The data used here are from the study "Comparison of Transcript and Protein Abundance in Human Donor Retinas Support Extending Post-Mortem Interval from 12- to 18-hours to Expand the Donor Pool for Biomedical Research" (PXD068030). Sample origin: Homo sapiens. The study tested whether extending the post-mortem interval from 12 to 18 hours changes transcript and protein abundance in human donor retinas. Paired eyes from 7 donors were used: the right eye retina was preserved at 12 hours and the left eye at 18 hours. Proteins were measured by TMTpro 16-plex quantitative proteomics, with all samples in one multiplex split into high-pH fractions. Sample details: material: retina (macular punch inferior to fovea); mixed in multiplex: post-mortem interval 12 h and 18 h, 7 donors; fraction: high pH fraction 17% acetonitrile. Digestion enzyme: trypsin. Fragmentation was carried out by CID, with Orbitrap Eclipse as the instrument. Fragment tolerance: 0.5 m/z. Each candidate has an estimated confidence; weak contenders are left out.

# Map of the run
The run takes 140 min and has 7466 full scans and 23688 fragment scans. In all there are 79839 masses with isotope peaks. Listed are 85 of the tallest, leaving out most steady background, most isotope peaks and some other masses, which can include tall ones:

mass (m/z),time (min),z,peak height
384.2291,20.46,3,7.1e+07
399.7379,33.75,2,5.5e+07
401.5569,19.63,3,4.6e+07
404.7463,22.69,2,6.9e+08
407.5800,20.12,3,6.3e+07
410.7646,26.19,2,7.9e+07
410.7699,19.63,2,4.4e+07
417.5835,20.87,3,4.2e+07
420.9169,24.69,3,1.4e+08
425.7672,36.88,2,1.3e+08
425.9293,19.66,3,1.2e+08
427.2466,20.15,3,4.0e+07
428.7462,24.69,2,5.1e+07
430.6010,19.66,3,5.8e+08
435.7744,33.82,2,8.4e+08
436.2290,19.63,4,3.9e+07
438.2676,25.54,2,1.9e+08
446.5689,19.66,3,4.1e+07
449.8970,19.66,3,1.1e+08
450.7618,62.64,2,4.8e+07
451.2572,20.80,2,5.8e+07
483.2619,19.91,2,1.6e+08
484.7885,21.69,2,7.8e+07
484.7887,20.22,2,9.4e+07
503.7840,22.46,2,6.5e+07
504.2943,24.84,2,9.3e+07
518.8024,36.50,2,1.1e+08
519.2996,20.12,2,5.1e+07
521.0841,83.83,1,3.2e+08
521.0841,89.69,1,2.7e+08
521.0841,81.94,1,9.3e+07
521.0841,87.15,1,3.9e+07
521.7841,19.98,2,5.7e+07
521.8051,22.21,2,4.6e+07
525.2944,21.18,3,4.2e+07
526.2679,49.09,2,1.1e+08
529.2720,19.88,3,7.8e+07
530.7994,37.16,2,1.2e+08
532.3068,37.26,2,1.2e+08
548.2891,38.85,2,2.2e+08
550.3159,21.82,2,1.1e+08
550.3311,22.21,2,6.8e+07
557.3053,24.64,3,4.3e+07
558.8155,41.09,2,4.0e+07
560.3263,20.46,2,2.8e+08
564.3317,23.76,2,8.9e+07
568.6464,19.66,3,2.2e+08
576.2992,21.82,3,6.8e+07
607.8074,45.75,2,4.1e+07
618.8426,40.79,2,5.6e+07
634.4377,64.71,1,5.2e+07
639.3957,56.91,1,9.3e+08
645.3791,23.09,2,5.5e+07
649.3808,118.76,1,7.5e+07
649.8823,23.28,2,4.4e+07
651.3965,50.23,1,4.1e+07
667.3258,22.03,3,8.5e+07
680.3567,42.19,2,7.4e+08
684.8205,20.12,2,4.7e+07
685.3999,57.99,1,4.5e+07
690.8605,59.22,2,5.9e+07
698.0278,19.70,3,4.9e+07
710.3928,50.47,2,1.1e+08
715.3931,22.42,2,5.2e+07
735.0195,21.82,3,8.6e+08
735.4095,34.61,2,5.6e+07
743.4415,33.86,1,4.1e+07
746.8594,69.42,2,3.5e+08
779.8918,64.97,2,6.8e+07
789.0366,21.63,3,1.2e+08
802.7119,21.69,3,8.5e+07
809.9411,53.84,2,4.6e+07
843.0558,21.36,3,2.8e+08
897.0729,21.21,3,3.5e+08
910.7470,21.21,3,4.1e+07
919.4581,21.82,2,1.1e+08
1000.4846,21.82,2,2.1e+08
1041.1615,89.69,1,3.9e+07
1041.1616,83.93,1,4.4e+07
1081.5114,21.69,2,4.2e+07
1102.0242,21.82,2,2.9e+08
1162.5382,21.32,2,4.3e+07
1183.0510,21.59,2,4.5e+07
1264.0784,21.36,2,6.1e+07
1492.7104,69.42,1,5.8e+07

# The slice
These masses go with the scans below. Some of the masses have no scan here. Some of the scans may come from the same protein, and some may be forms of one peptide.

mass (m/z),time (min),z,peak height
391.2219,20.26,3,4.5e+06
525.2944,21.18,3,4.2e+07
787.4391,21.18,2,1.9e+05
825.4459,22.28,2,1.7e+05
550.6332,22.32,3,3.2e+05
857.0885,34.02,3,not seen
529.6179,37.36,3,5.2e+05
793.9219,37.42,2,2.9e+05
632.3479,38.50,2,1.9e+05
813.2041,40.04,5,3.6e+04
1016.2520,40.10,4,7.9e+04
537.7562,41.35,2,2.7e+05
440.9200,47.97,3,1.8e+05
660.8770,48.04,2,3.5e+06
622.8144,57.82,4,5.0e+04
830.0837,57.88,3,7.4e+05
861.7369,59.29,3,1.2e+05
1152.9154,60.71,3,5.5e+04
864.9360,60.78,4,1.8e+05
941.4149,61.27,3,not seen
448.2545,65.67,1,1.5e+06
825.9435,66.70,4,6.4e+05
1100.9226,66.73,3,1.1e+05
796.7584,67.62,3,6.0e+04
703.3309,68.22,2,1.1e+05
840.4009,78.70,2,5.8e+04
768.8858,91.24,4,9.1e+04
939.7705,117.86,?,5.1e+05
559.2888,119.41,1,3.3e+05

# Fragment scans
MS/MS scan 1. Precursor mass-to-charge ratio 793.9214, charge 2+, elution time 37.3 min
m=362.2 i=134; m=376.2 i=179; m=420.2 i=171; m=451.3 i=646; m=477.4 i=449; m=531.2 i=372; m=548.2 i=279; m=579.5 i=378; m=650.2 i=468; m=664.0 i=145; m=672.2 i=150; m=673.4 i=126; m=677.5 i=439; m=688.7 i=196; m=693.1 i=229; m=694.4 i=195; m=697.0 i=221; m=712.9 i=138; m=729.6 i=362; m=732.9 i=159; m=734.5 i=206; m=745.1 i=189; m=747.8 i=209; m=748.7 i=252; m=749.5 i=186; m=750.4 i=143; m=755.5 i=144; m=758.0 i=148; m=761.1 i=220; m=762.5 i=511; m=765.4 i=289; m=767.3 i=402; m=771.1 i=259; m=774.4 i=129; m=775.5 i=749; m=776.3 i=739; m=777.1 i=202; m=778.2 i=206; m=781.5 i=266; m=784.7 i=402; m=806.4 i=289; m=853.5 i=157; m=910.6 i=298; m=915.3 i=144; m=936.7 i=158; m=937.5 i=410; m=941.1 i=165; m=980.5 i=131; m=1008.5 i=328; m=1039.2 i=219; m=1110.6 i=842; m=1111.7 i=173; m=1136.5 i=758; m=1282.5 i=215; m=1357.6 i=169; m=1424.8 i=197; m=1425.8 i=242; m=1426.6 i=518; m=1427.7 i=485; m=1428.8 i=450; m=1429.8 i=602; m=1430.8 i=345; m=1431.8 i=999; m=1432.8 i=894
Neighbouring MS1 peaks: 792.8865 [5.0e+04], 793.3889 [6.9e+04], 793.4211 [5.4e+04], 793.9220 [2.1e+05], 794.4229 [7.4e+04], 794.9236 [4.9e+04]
Peptide matches:
#1 [+304.2071]-GDAEEMAQK[+304.2071] (99%)
Fragment matches: 451.3: y1 | 579.5: y2 | 650.2: y3 | 781.5: y4 | 910.6: y5 | 1110.6: y7 | 362.2: b1 | 477.4: b2 | 548.2: b3 | 677.5: b4 | 806.4: b5 | 937.5: b6 | 1008.5: b7 | 1136.5: b8 | 784.7: precursor-H2O++ | 1111.7: y7 isotope

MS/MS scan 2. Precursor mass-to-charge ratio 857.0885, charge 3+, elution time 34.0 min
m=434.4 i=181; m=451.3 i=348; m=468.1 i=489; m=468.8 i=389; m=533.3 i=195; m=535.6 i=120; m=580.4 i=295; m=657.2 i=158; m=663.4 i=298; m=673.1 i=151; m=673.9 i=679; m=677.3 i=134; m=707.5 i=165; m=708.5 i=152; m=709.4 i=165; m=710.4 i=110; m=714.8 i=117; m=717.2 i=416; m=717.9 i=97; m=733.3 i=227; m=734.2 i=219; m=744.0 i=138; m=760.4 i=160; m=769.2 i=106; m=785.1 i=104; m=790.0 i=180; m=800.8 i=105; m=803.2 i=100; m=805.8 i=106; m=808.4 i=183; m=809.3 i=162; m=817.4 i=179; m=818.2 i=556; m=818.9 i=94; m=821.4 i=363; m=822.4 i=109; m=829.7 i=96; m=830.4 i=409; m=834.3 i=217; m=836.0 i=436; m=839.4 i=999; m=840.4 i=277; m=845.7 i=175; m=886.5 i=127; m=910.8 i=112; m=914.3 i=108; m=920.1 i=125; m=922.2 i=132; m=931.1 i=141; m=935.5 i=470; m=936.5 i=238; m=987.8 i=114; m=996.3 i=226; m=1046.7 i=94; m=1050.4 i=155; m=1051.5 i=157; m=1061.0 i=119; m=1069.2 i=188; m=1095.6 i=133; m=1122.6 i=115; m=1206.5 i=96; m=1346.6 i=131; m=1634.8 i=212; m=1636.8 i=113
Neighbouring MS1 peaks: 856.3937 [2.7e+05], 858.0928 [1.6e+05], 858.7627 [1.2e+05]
Peptide matches:
#1 [+304.2071]-EVAENQQNQSSDPEEEK[+304.2071] (99%)
Fragment matches: 451.3: y1 | 580.4: y2 | 709.4: y3 | 935.5: y5 | 468.1: y5++ | 1050.4: y6 | 677.3: y9++ | 533.3: b2 | 733.3: b4 | 717.2: b10++ | 760.4: b11++ | 1634.8: b12 | 818.2: b12++ | 931.1: b14++ | 821.4: y4-NH3 | 830.4: b5-NH3 | 822.4: y4-NH3 isotope | 936.5: y5 isotope

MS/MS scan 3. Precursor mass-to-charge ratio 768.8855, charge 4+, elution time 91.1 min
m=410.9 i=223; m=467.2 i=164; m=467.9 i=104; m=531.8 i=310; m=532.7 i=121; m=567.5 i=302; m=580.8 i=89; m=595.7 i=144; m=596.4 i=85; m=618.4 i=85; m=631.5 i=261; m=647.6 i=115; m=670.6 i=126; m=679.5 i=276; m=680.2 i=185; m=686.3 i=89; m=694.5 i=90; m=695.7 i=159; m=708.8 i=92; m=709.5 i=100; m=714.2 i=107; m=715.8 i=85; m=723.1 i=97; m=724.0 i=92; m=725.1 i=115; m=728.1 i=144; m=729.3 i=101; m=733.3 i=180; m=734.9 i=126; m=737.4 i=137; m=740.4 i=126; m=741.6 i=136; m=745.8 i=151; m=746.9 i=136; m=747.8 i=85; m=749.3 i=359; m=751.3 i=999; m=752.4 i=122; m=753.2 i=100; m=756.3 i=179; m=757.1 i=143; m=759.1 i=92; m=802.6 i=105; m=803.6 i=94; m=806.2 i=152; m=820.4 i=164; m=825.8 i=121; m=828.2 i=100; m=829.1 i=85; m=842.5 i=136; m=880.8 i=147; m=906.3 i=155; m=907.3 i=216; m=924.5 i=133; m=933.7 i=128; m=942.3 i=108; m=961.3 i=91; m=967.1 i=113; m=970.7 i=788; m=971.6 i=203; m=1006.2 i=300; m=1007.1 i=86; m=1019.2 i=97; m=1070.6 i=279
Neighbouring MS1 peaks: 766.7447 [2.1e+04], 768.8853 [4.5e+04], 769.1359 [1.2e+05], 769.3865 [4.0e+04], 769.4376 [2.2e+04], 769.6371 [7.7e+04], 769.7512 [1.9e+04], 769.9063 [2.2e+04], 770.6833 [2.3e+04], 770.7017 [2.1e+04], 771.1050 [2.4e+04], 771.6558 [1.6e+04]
Peptide matches:
#1 [+304.2071]-ALEMAIEAGAEDVK[+304.2071]ETEDEEER (99%)
Fragment matches: 806.2: y6 | 907.3: y7 | 906.3: y12++ | 970.7: y14++ | 1006.2: y15++ | 1070.6: y16++ | 618.4: b3 | 749.3: b4 | 820.4: b5 | 531.8: b7++ | 567.5: b8++ | 1019.2: b14++ or y8-NH3

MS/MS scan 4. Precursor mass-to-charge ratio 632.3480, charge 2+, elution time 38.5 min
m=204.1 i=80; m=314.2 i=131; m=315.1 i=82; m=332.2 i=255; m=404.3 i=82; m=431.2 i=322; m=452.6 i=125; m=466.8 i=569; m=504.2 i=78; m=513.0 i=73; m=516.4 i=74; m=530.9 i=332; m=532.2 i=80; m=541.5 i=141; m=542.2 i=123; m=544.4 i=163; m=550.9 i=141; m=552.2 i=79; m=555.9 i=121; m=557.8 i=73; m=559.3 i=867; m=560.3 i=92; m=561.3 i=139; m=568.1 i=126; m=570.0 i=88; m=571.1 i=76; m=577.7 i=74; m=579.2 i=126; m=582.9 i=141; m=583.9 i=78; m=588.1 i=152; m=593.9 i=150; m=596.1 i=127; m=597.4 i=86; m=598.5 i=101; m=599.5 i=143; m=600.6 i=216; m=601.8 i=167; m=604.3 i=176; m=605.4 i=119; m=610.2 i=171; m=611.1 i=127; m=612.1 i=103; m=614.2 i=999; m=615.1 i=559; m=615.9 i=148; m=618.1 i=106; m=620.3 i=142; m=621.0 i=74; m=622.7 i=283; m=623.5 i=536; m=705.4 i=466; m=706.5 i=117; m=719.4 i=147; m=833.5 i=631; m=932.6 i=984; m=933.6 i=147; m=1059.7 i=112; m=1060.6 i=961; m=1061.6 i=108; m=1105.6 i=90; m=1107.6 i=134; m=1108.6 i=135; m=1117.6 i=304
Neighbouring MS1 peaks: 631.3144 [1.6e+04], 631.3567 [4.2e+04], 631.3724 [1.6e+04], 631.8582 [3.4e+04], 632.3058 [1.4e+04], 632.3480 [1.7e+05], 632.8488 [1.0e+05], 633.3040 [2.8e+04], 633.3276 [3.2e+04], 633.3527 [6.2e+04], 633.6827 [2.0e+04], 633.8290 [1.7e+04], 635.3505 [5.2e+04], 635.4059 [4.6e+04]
Peptide matches:
#1 [+304.2071]-EGTIQVQGQ (99%)
Fragment matches: 204.1: y2 | 332.2: y3 | 431.2: y4 | 559.3: y5 | 705.4: b4 | 833.5: b5 | 932.6: b6 | 1060.6: b7 | 1117.6: b8 | 314.2: y3-H2O | 542.2: y5-NH3 | 623.5: precursor-H2O++ | 560.3: y5 isotope | 706.5: b4 isotope | 933.6: b6 isotope | 1061.6: b7 isotope

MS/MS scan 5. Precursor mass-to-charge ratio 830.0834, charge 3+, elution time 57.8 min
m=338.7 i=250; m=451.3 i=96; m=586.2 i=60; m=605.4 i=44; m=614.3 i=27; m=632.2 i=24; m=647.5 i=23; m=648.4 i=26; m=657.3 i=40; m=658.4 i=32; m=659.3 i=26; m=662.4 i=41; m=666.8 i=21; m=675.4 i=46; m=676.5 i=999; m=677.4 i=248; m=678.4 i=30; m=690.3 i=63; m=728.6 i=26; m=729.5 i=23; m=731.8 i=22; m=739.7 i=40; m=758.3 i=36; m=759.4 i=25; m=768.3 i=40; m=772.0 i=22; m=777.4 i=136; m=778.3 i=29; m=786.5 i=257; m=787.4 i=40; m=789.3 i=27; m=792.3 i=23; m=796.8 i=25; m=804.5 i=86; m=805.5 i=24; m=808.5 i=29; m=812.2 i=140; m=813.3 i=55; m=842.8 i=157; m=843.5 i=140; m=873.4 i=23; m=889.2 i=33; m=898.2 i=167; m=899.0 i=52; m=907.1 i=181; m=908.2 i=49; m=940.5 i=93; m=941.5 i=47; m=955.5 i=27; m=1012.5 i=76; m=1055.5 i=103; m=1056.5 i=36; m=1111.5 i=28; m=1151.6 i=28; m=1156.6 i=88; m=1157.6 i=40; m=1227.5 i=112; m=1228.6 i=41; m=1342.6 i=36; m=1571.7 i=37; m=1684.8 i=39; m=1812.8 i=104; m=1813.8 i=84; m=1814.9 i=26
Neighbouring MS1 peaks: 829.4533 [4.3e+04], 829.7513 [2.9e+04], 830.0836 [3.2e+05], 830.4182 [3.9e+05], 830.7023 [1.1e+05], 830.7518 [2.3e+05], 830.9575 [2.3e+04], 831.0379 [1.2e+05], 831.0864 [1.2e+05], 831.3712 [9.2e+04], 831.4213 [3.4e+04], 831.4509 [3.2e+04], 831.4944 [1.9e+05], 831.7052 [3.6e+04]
Peptide matches:
#1 [+304.2071]-DIEDYDTADNDLQPQK[+304.2071] (99%)
Fragment matches: 451.3: y1 | 676.5: y3 | 338.7: y3++ | 804.5: y4 | 666.8: y9++ | 662.4: b3 | 777.4: b4 | 940.5: b5 | 1055.5: b6 | 1156.6: b7 | 1227.5: b8 | 614.3: b8++ | 1342.6: b9 | 1571.7: b11 | 1684.8: b12 | 842.8: b12++ | 1812.8: b13 | 907.1: b13++ | 955.5: b14++ | 605.4: b8-H2O++ | 898.2: b13-H2O++ | 786.5: b11++ or y4-H2O | 677.4: y3 isotope | 778.3: b4 isotope | 805.5: y4 isotope | 941.5: b5 isotope | 1056.5: b6 isotope | 1157.6: b7 isotope | 1228.6: b8 isotope | 1813.8: b13 isotope

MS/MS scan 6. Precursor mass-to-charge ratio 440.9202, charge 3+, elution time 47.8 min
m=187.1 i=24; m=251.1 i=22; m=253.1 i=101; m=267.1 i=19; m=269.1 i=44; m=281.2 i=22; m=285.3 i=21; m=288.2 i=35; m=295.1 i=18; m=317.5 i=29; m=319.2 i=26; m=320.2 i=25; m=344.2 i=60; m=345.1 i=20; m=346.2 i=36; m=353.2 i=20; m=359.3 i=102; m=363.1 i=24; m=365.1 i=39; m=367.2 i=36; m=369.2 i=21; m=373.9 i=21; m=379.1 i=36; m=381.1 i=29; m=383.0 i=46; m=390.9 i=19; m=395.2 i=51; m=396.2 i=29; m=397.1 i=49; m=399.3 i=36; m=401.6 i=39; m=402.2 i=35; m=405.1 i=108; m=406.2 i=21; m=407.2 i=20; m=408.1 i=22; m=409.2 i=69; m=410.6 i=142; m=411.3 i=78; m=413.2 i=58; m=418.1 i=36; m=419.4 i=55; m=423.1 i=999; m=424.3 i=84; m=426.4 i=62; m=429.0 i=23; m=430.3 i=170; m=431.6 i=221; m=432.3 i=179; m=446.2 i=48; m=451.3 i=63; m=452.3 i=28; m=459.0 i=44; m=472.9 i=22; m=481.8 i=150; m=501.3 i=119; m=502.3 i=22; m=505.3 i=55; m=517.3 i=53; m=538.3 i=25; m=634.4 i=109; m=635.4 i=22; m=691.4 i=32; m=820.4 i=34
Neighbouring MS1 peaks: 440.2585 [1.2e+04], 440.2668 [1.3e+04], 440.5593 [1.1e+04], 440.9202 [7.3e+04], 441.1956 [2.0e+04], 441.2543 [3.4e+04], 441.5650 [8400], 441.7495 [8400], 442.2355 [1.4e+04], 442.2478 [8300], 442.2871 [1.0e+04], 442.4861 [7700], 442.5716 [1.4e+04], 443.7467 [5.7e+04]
Peptide matches:
#1 [+304.2071]-SLEGEAAALR (90%)
Fragment matches: 288.2: y2 | 359.3: y3 | 430.3: y4 | 501.3: y5 | 251.1: y5++ | 344.2: y7++ | 505.3: b2 | 253.1: b2++ | 634.4: b3 | 691.4: b4 | 820.4: b5 | 410.6: b5++ | 481.8: b7++ | 502.3: y5 isotope | 635.4: b3 isotope

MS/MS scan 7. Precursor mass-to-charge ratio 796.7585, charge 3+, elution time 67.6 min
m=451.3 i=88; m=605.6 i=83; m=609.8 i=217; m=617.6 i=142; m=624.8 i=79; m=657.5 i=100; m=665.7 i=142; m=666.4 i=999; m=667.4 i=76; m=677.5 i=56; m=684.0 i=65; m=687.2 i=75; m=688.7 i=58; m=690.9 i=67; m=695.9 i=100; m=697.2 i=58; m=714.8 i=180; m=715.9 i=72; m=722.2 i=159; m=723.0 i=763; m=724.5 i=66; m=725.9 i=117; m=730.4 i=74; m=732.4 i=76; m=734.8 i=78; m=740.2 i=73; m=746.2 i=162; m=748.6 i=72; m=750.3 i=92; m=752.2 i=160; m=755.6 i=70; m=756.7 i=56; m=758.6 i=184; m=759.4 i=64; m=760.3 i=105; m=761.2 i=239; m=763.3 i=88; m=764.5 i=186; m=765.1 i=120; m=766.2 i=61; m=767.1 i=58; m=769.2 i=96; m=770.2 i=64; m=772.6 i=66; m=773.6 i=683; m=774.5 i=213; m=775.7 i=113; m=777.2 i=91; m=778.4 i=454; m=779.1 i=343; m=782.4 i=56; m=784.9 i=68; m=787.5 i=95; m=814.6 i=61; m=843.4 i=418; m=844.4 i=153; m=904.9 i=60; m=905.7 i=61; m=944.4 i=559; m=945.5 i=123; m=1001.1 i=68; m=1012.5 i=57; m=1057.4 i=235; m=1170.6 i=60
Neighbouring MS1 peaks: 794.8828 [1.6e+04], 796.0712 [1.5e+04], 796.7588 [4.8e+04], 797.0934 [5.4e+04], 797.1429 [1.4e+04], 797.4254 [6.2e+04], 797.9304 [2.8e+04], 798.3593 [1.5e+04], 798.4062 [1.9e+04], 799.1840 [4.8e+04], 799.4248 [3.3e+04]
Peptide matches:
#1 [+304.2071]-ELQTEQGQLLTPEEVVDR (90%)
Fragment matches: 746.2: y6 | 843.4: y7 | 944.4: y8 | 1057.4: y9 | 1170.6: y10 | 666.4: b9++ | 723.0: b10++ | 773.6: b11++ | 758.6: b4-H2O | 764.5: b11-H2O++ | 657.5: b9-H2O++ or b3-H2O | 844.4: y7 isotope | 945.5: y8 isotope

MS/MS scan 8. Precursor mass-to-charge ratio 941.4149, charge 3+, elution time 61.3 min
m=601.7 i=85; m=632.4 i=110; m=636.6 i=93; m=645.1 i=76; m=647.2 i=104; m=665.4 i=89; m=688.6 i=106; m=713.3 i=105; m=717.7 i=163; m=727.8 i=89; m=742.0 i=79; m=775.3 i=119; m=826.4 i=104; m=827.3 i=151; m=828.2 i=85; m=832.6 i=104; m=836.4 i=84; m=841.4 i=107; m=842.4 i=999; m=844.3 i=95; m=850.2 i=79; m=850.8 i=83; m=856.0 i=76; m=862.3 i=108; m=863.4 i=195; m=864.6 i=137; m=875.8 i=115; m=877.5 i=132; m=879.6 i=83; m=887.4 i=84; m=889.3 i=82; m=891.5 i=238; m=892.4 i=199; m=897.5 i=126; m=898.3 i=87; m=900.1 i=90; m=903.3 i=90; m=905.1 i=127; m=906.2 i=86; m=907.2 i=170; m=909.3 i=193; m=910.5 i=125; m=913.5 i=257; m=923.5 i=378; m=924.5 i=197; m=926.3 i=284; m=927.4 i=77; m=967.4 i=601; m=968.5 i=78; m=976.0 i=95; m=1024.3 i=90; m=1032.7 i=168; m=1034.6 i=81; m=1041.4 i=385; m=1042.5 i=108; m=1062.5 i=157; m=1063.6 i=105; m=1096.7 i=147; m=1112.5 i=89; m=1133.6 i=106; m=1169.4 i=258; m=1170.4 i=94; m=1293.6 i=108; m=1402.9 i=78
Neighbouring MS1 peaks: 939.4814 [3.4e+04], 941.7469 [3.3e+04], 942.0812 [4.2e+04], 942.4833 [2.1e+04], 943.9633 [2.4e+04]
Peptide matches:
#1 [+304.2071]-EVVSLTEAC[+57.0215]C[+57.0215]AEGADPDC[+57.0215]YDTR (90%)
Fragment matches: 926.3: y7 | 1041.4: y8 | 1112.5: y9 | 1169.4: y10 | 632.4: b3 | 832.6: b5 | 1062.5: b7 | 1133.6: b8 | 1293.6: b9 | 827.3: b12++ | 856.0: b13++ | 891.5: b14++ | 909.3: y7-NH3 | 1024.3: y8-NH3 | 927.4: y7 isotope | 1042.5: y8 isotope | 1063.6: b7 isotope | 1170.4: y10 isotope

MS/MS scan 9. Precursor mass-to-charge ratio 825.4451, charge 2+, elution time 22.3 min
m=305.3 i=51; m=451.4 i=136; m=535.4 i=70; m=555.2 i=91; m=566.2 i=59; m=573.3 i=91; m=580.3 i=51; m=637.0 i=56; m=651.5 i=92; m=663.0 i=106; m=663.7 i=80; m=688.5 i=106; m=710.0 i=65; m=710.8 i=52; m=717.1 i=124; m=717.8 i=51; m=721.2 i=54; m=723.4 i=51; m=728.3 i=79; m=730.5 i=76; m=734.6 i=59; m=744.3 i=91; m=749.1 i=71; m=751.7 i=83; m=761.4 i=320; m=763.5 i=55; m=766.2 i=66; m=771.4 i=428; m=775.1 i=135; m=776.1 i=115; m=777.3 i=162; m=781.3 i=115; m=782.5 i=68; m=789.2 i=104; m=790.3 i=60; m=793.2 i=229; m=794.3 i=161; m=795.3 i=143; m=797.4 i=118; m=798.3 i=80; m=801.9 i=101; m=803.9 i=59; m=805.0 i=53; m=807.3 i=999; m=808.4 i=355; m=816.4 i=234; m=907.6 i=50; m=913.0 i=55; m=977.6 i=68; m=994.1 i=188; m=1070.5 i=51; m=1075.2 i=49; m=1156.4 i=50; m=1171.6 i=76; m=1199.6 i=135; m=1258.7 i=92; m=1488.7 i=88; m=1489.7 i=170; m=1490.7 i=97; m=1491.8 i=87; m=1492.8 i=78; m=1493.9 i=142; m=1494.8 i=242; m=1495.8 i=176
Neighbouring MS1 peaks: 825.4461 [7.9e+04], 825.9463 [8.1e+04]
Peptide matches:
#1 [+304.2071]-SSSSTTTNEK[+304.2071] (90%)
Fragment matches: 580.3: y2 | 1258.7: y9 | 566.2: b3 | 1070.5: b8 | 1199.6: b9 | 777.3: y4-H2O | 451.4: y1 or a2 | 816.4: precursor-H2O++

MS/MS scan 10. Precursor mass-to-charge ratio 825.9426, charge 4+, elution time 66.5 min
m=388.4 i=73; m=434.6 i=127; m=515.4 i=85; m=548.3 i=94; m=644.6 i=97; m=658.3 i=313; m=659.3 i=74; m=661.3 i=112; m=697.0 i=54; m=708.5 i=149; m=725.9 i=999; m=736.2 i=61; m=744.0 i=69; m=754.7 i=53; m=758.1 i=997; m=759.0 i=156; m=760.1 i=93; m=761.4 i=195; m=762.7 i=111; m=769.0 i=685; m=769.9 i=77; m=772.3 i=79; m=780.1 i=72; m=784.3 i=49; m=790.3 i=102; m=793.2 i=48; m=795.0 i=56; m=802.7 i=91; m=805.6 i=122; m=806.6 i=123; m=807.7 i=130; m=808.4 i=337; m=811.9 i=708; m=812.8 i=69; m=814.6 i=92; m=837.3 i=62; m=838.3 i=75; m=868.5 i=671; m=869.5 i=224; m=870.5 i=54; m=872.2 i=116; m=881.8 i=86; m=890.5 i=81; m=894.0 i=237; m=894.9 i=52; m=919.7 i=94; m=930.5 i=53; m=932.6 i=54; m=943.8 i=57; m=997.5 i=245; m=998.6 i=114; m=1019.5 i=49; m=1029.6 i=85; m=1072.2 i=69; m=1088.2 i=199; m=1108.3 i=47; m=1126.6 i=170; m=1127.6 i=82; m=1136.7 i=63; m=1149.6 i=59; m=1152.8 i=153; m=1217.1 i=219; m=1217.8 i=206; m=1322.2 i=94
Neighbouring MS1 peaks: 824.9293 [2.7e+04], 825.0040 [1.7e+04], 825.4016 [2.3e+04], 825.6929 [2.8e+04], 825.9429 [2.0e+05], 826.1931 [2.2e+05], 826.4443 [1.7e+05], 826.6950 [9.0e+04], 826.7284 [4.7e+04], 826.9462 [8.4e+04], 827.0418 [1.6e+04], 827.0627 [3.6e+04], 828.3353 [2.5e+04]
Peptide matches:
#1 [+304.2071]-EPTQAVVEEQVLDK[+304.2071]EEPLPEEQR (99%)
Fragment matches: 658.3: y5 | 868.5: y7 | 997.5: y8 | 1126.6: y9 | 780.1: y10++ | 894.0: y12++ | 943.8: y13++ | 1072.2: y15++ | 1136.7: y16++ | 890.5: y20+++ | 930.5: b6 | 1029.6: b7 | 515.4: b7++ | 644.6: b9++ | 708.5: b10++ | 758.1: b11++ | 814.6: b12++ | 872.2: b13++ | 1088.2: b14++ | 1152.8: b15++ | 1217.1: b16++ | 1322.2: b18++ | 805.6: b12-H2O++ | 659.3: y5 isotope | 869.5: y7 isotope | 998.6: y8 isotope | 1127.6: y9 isotope

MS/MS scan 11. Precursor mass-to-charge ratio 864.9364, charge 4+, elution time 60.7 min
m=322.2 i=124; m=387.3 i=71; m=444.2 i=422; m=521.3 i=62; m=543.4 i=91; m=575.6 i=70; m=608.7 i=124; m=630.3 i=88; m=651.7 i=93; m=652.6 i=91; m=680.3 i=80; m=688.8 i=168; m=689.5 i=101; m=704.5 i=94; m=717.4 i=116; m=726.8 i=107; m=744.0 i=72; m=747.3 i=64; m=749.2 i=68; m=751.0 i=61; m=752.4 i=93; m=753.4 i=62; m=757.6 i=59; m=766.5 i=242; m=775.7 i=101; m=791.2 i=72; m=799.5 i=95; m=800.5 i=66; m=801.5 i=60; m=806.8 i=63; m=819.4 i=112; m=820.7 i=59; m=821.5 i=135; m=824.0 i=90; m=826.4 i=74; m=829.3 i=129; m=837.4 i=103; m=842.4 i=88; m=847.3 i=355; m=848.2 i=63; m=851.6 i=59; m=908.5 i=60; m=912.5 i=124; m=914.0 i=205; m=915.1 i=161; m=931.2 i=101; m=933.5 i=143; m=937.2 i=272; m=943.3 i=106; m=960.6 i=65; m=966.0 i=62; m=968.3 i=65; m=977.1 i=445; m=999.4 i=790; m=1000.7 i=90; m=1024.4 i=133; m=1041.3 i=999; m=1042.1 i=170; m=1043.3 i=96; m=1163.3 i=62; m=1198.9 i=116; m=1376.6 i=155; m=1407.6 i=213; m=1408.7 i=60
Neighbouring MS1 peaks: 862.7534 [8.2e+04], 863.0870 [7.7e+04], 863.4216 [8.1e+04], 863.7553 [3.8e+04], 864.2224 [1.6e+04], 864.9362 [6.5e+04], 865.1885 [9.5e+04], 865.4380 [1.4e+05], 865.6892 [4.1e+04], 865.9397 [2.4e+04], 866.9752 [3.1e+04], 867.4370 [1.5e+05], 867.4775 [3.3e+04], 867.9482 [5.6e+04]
Peptide matches:
#1 [+304.2071]-SEPVK[+304.2071]EESSELEQPFAQDTSSVGPDR (99%)
Fragment matches: 387.3: y3 | 444.2: y4 | 543.4: y5 | 630.3: y6 | 933.5: y9 | 1376.6: y13 | 688.8: y13++ | 521.3: b2 | 575.6: b5++ | 704.5: b7++ | 912.5: b11++ | 977.1: b12++ | 1041.3: b13++ | 1163.3: b15++ | 1198.9: b16++ | 744.0: y14-H2O++ | 717.4: b4 or y7

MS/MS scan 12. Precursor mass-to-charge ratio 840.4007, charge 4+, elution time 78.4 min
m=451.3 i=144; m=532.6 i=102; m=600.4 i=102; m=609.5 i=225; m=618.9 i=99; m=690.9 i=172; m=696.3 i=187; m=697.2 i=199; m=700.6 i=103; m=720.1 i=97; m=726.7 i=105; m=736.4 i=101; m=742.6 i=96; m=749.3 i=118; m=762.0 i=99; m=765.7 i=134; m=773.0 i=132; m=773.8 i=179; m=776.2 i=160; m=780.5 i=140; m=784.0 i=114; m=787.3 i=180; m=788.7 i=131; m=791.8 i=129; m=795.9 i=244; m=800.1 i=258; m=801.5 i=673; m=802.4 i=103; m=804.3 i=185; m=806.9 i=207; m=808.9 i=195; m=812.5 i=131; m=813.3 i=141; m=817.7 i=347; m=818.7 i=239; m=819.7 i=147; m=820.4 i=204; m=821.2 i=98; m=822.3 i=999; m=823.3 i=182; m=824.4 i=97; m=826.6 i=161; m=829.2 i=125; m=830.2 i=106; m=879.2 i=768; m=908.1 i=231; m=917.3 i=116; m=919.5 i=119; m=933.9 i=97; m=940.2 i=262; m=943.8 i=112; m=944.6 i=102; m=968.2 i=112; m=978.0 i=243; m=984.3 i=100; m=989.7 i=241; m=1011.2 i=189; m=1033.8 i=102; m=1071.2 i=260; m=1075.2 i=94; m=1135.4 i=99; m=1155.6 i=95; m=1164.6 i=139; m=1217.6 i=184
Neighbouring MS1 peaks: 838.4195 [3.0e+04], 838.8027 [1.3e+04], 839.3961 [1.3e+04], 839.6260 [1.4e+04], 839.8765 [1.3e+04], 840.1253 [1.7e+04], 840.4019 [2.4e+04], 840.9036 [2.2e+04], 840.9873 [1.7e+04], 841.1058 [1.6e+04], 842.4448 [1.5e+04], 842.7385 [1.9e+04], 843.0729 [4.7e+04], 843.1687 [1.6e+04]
Peptide matches:
#1 [+304.2071]-LLNQEEGEYYNVPIPEGDEEGNM[+15.9949]ELR via the M+1 peak (65%)
#2 [+304.2071]-LLNQEEGEYYNVPIP[+15.9949]EGDEEGNMELR via the M+1 peak (15%)
Fragment matches for the first candidate: 801.5: y14++ | 908.1: y16++ | 989.7: y17++ | 1071.2: y18++ | 1217.6: b8 | 879.2: b12++ | 984.3: b14++

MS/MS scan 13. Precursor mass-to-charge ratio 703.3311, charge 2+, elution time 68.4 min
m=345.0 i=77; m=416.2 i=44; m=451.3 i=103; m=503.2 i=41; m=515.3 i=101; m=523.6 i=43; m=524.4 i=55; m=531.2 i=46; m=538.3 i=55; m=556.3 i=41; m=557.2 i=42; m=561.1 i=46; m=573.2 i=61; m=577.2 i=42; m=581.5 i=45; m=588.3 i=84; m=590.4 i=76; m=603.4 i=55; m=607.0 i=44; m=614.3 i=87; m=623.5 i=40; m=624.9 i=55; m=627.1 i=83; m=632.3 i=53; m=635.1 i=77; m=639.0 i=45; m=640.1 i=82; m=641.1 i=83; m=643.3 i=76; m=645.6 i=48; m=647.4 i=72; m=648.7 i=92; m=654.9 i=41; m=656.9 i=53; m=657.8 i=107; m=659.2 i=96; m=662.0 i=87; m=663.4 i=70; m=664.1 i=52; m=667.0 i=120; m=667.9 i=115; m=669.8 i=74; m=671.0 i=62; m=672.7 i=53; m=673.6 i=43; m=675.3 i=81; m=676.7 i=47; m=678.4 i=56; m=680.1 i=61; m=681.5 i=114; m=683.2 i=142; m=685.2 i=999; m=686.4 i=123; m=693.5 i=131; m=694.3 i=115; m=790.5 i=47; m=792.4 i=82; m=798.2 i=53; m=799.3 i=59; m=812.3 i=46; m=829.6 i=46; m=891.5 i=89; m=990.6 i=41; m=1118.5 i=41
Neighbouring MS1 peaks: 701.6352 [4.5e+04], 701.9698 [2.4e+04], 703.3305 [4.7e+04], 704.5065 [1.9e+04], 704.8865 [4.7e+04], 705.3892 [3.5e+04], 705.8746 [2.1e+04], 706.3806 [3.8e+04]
Peptide matches:
#1 [+42.0106]-SGGGDVVC[+57.0215]TGWLR (90%)
Fragment matches: 531.2: y4 | 632.3: y5 | 792.4: y6 | 891.5: y7 | 990.6: y8 | 416.2: b5 | 515.3: b6 | 614.3: b7 | 1118.5: b11

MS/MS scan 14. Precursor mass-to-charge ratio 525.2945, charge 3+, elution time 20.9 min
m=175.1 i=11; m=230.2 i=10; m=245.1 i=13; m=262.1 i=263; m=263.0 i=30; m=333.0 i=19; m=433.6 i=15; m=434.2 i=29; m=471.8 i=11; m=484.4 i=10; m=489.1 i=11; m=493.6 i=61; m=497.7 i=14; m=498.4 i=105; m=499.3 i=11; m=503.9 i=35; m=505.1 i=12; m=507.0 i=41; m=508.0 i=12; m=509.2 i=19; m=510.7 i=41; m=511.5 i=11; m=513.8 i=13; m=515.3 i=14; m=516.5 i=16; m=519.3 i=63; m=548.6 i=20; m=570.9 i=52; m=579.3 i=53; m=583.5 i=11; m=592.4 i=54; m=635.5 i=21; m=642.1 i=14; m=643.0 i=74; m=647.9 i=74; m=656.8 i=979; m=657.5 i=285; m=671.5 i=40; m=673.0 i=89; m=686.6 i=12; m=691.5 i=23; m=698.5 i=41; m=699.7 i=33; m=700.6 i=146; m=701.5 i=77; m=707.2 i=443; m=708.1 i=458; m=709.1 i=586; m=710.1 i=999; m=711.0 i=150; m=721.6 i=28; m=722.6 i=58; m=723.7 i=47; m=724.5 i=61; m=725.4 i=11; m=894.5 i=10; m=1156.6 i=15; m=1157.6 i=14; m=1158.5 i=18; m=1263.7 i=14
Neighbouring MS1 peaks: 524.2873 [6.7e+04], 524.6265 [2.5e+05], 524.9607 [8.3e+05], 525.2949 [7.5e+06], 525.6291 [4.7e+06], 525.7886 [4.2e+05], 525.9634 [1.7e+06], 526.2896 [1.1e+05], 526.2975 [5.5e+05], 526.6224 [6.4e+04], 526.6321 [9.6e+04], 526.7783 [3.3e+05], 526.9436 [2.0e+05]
Peptide matches:
#1 [+304.2071]-EK[+304.2071]ETSESR (99%)
Fragment matches: 262.1: y2 | 579.3: y5 | 708.1: y6 | 570.9: y7++ | 434.2: b1 | 498.4: b3++ | 592.4: b5++ | 656.8: b6++ | 700.6: b7++ | 647.9: b6-H2O++ | 519.3: precursor-H2O+++

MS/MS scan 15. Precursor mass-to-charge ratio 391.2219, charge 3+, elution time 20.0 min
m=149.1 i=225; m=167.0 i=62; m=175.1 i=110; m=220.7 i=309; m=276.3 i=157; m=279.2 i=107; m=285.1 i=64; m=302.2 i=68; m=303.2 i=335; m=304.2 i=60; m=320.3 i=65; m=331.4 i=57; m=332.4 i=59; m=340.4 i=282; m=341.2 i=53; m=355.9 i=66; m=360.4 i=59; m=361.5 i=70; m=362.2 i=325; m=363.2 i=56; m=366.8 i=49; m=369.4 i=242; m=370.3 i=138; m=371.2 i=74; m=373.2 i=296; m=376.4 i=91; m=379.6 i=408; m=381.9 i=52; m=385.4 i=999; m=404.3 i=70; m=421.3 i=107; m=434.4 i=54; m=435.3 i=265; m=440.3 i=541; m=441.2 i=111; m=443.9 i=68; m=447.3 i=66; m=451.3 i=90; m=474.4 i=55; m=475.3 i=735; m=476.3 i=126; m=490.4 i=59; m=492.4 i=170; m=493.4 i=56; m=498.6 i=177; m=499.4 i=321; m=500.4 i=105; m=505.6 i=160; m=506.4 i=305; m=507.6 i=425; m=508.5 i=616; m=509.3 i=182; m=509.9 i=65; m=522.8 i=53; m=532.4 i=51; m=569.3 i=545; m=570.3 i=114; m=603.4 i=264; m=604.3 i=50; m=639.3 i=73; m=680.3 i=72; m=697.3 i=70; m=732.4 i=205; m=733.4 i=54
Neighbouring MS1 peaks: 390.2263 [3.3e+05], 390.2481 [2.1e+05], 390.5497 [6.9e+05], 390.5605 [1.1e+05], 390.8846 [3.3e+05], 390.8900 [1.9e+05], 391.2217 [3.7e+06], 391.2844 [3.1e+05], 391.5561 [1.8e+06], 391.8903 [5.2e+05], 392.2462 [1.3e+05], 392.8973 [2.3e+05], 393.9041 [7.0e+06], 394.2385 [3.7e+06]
Peptide matches:
#1 [+304.2071]-GLQEHQR (99%)
Fragment matches: 175.1: y1 | 303.2: y2 | 440.3: y3 | 220.7: y3++ | 569.3: y4 | 697.3: y5 | 362.2: b1 | 475.3: b2 | 603.4: b3 | 732.4: b4 | 366.8: b4++ | 435.3: b5++ | 499.4: b6++ | 276.3: y4-H2O++ | 680.3: y5-NH3 | 340.4: y5-H2O++ | 447.3: a2 | 385.4: precursor-H2O+++ | 363.2: b1 isotope | 441.2: y3 isotope | 476.3: b2 isotope | 570.3: y4 isotope | 604.3: b3 isotope | 733.4: b4 isotope

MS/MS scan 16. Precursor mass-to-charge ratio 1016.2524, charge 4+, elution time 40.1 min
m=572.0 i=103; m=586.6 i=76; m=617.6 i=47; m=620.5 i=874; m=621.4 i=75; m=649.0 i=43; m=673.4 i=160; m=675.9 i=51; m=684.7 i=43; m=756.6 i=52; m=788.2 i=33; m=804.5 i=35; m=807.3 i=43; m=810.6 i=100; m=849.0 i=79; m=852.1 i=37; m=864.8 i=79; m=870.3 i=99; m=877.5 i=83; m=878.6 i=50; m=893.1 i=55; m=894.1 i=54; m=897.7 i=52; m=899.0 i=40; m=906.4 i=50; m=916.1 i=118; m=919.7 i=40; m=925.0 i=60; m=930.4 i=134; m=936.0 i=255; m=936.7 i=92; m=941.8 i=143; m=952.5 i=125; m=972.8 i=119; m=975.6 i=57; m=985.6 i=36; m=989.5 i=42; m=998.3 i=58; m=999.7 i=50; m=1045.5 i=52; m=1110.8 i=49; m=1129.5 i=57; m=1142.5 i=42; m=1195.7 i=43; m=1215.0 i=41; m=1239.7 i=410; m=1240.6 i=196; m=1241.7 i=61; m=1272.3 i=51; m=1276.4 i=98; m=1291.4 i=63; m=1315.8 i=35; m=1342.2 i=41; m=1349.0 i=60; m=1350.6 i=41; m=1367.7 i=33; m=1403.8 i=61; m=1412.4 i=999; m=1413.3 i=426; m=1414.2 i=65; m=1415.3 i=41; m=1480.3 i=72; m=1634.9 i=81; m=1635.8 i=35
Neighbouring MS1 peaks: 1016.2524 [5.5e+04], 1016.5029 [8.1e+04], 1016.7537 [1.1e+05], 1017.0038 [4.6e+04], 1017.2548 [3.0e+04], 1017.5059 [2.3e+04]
Peptide matches:
#1 [+304.2071]-EVAENQQNQSSDPEEEK[+304.2071]GSQPPPAAESQSSLR (90%)
Fragment matches: 877.5: y8 | 1045.5: y10 | 1142.5: y11 | 572.0: y11++ | 1239.7: y12 | 620.5: y12++ | 1367.7: y13 | 756.6: y15++ | 972.8: y16++ | 810.6: y20+++ | 1272.3: y21++ | 1315.8: y22++ | 1480.3: y25++ | 975.6: b6 | 673.4: b9++ | 1634.9: b12 | 1276.4: b17++ | 1412.4: b20++ | 930.4: y9-H2O | 878.6: y8 isotope | 1240.6: y12 isotope | 1635.8: b12 isotope

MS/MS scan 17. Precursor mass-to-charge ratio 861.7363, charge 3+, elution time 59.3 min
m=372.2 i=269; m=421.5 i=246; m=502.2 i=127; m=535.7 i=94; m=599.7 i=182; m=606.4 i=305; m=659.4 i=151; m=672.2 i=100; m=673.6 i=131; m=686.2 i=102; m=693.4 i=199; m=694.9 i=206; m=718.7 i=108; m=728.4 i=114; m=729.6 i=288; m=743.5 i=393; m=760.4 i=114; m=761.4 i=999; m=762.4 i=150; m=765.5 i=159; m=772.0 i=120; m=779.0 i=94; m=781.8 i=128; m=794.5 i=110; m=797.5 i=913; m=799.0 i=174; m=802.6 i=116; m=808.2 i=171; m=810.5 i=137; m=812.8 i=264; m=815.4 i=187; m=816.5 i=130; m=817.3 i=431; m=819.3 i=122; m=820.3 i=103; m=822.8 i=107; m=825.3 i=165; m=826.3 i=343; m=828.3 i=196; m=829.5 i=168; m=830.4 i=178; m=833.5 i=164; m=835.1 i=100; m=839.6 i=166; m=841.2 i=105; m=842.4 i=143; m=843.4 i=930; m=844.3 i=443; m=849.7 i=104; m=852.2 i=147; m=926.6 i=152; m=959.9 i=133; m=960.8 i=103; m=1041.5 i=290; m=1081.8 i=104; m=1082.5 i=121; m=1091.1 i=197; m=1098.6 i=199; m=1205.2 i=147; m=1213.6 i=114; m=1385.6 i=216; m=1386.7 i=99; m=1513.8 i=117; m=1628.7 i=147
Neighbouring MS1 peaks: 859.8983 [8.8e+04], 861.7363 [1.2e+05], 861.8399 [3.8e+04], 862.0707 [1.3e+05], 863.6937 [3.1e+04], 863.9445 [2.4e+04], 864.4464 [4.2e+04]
Peptide matches:
#1 [+304.2071]-DGEHVIDQGDDGDNFYVIDR (99%)
Fragment matches: 502.2: y4 | 926.6: y7 | 1098.6: y9 | 1213.6: y10 | 1385.6: y12 | 693.4: y12++ | 1513.8: y13 | 1628.7: y14 | 606.4: b3 | 372.2: b4++ | 842.4: b5 | 535.7: b7++ | 686.2: b10++ | 772.0: b12++ | 959.9: b15++ | 1091.1: b17++ | 1205.2: b19++ | 794.5: y6-H2O | 743.5: b4 or b11++ | 1041.5: y8 or b16++ | 1386.7: y12 isotope

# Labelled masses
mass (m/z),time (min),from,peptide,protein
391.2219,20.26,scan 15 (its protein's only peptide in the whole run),[+304.2071]-GLQEHQR,MPV17 (rests on one peptide)
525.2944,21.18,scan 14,[+304.2071]-EK[+304.2071]ETSESR,EPB41L2
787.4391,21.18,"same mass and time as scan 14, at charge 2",[+304.2071]-EK[+304.2071]ETSESR,EPB41L2
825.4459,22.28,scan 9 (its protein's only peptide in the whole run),[+304.2071]-SSSSTTTNEK[+304.2071],ARID1A (rests on one peptide)
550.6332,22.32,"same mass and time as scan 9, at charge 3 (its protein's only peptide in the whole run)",[+304.2071]-SSSSTTTNEK[+304.2071],ARID1A (rests on one peptide)
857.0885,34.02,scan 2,[+304.2071]-EVAENQQNQSSDPEEEK[+304.2071],EPB41L2
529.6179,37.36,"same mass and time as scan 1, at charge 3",[+304.2071]-GDAEEMAQK[+304.2071],EPB41L2
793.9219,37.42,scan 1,[+304.2071]-GDAEEMAQK[+304.2071],EPB41L2
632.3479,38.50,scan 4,[+304.2071]-EGTIQVQGQ,ABHD14B
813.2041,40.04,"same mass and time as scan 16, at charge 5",[+304.2071]-EVAENQQNQSSDPEEEK[+304.2071]GSQPPPAAESQSSLR,EPB41L2
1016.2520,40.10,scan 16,[+304.2071]-EVAENQQNQSSDPEEEK[+304.2071]GSQPPPAAESQSSLR,EPB41L2
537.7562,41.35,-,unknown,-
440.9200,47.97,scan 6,[+304.2071]-SLEGEAAALR,NEFH
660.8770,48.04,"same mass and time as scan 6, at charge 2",[+304.2071]-SLEGEAAALR,NEFH
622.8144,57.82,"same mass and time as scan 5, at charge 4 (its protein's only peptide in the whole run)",[+304.2071]-DIEDYDTADNDLQPQK[+304.2071],GRK1 (rests on one peptide)
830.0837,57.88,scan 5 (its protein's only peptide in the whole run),[+304.2071]-DIEDYDTADNDLQPQK[+304.2071],GRK1 (rests on one peptide)
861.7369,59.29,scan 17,[+304.2071]-DGEHVIDQGDDGDNFYVIDR,PRKAR2B
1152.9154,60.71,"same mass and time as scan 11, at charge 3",[+304.2071]-SEPVK[+304.2071]EESSELEQPFAQDTSSVGPDR,SAFB (or a close relative)
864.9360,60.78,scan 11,[+304.2071]-SEPVK[+304.2071]EESSELEQPFAQDTSSVGPDR,SAFB (or a close relative)
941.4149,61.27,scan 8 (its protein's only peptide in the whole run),[+304.2071]-EVVSLTEAC[+57.0215]C[+57.0215]AEGADPDC[+57.0215]YDTR,GC (rests on one peptide)
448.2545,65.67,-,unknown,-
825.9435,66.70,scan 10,[+304.2071]-EPTQAVVEEQVLDK[+304.2071]EEPLPEEQR,EPB41L2
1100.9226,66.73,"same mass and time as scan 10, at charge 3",[+304.2071]-EPTQAVVEEQVLDK[+304.2071]EEPLPEEQR,EPB41L2
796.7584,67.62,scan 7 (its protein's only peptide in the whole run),[+304.2071]-ELQTEQGQLLTPEEVVDR,GUCA1B (rests on one peptide)
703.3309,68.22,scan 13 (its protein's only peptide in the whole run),[+42.0106]-SGGGDVVC[+57.0215]TGWLR,GAB2 (rests on one peptide)
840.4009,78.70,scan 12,[+304.2071]-LLNQEEGEYYNVPIPEGDEEGNM[+15.9949]ELR via the M+1 peak (uncertain),"PRKCA, if the peptide is right"
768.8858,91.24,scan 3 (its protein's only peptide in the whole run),[+304.2071]-ALEMAIEAGAEDVK[+304.2071]ETEDEEER,TACO1 (rests on one peptide)
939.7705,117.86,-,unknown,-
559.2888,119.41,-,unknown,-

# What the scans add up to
- Scans 1, 2, 10, 14 and 16: 5 peptides of Band 4.1-like protein 2 (EPB41L2, O43491). These scans cover residues 29-60, 65-72, 101-123 and 127-135 of its 1005 residues.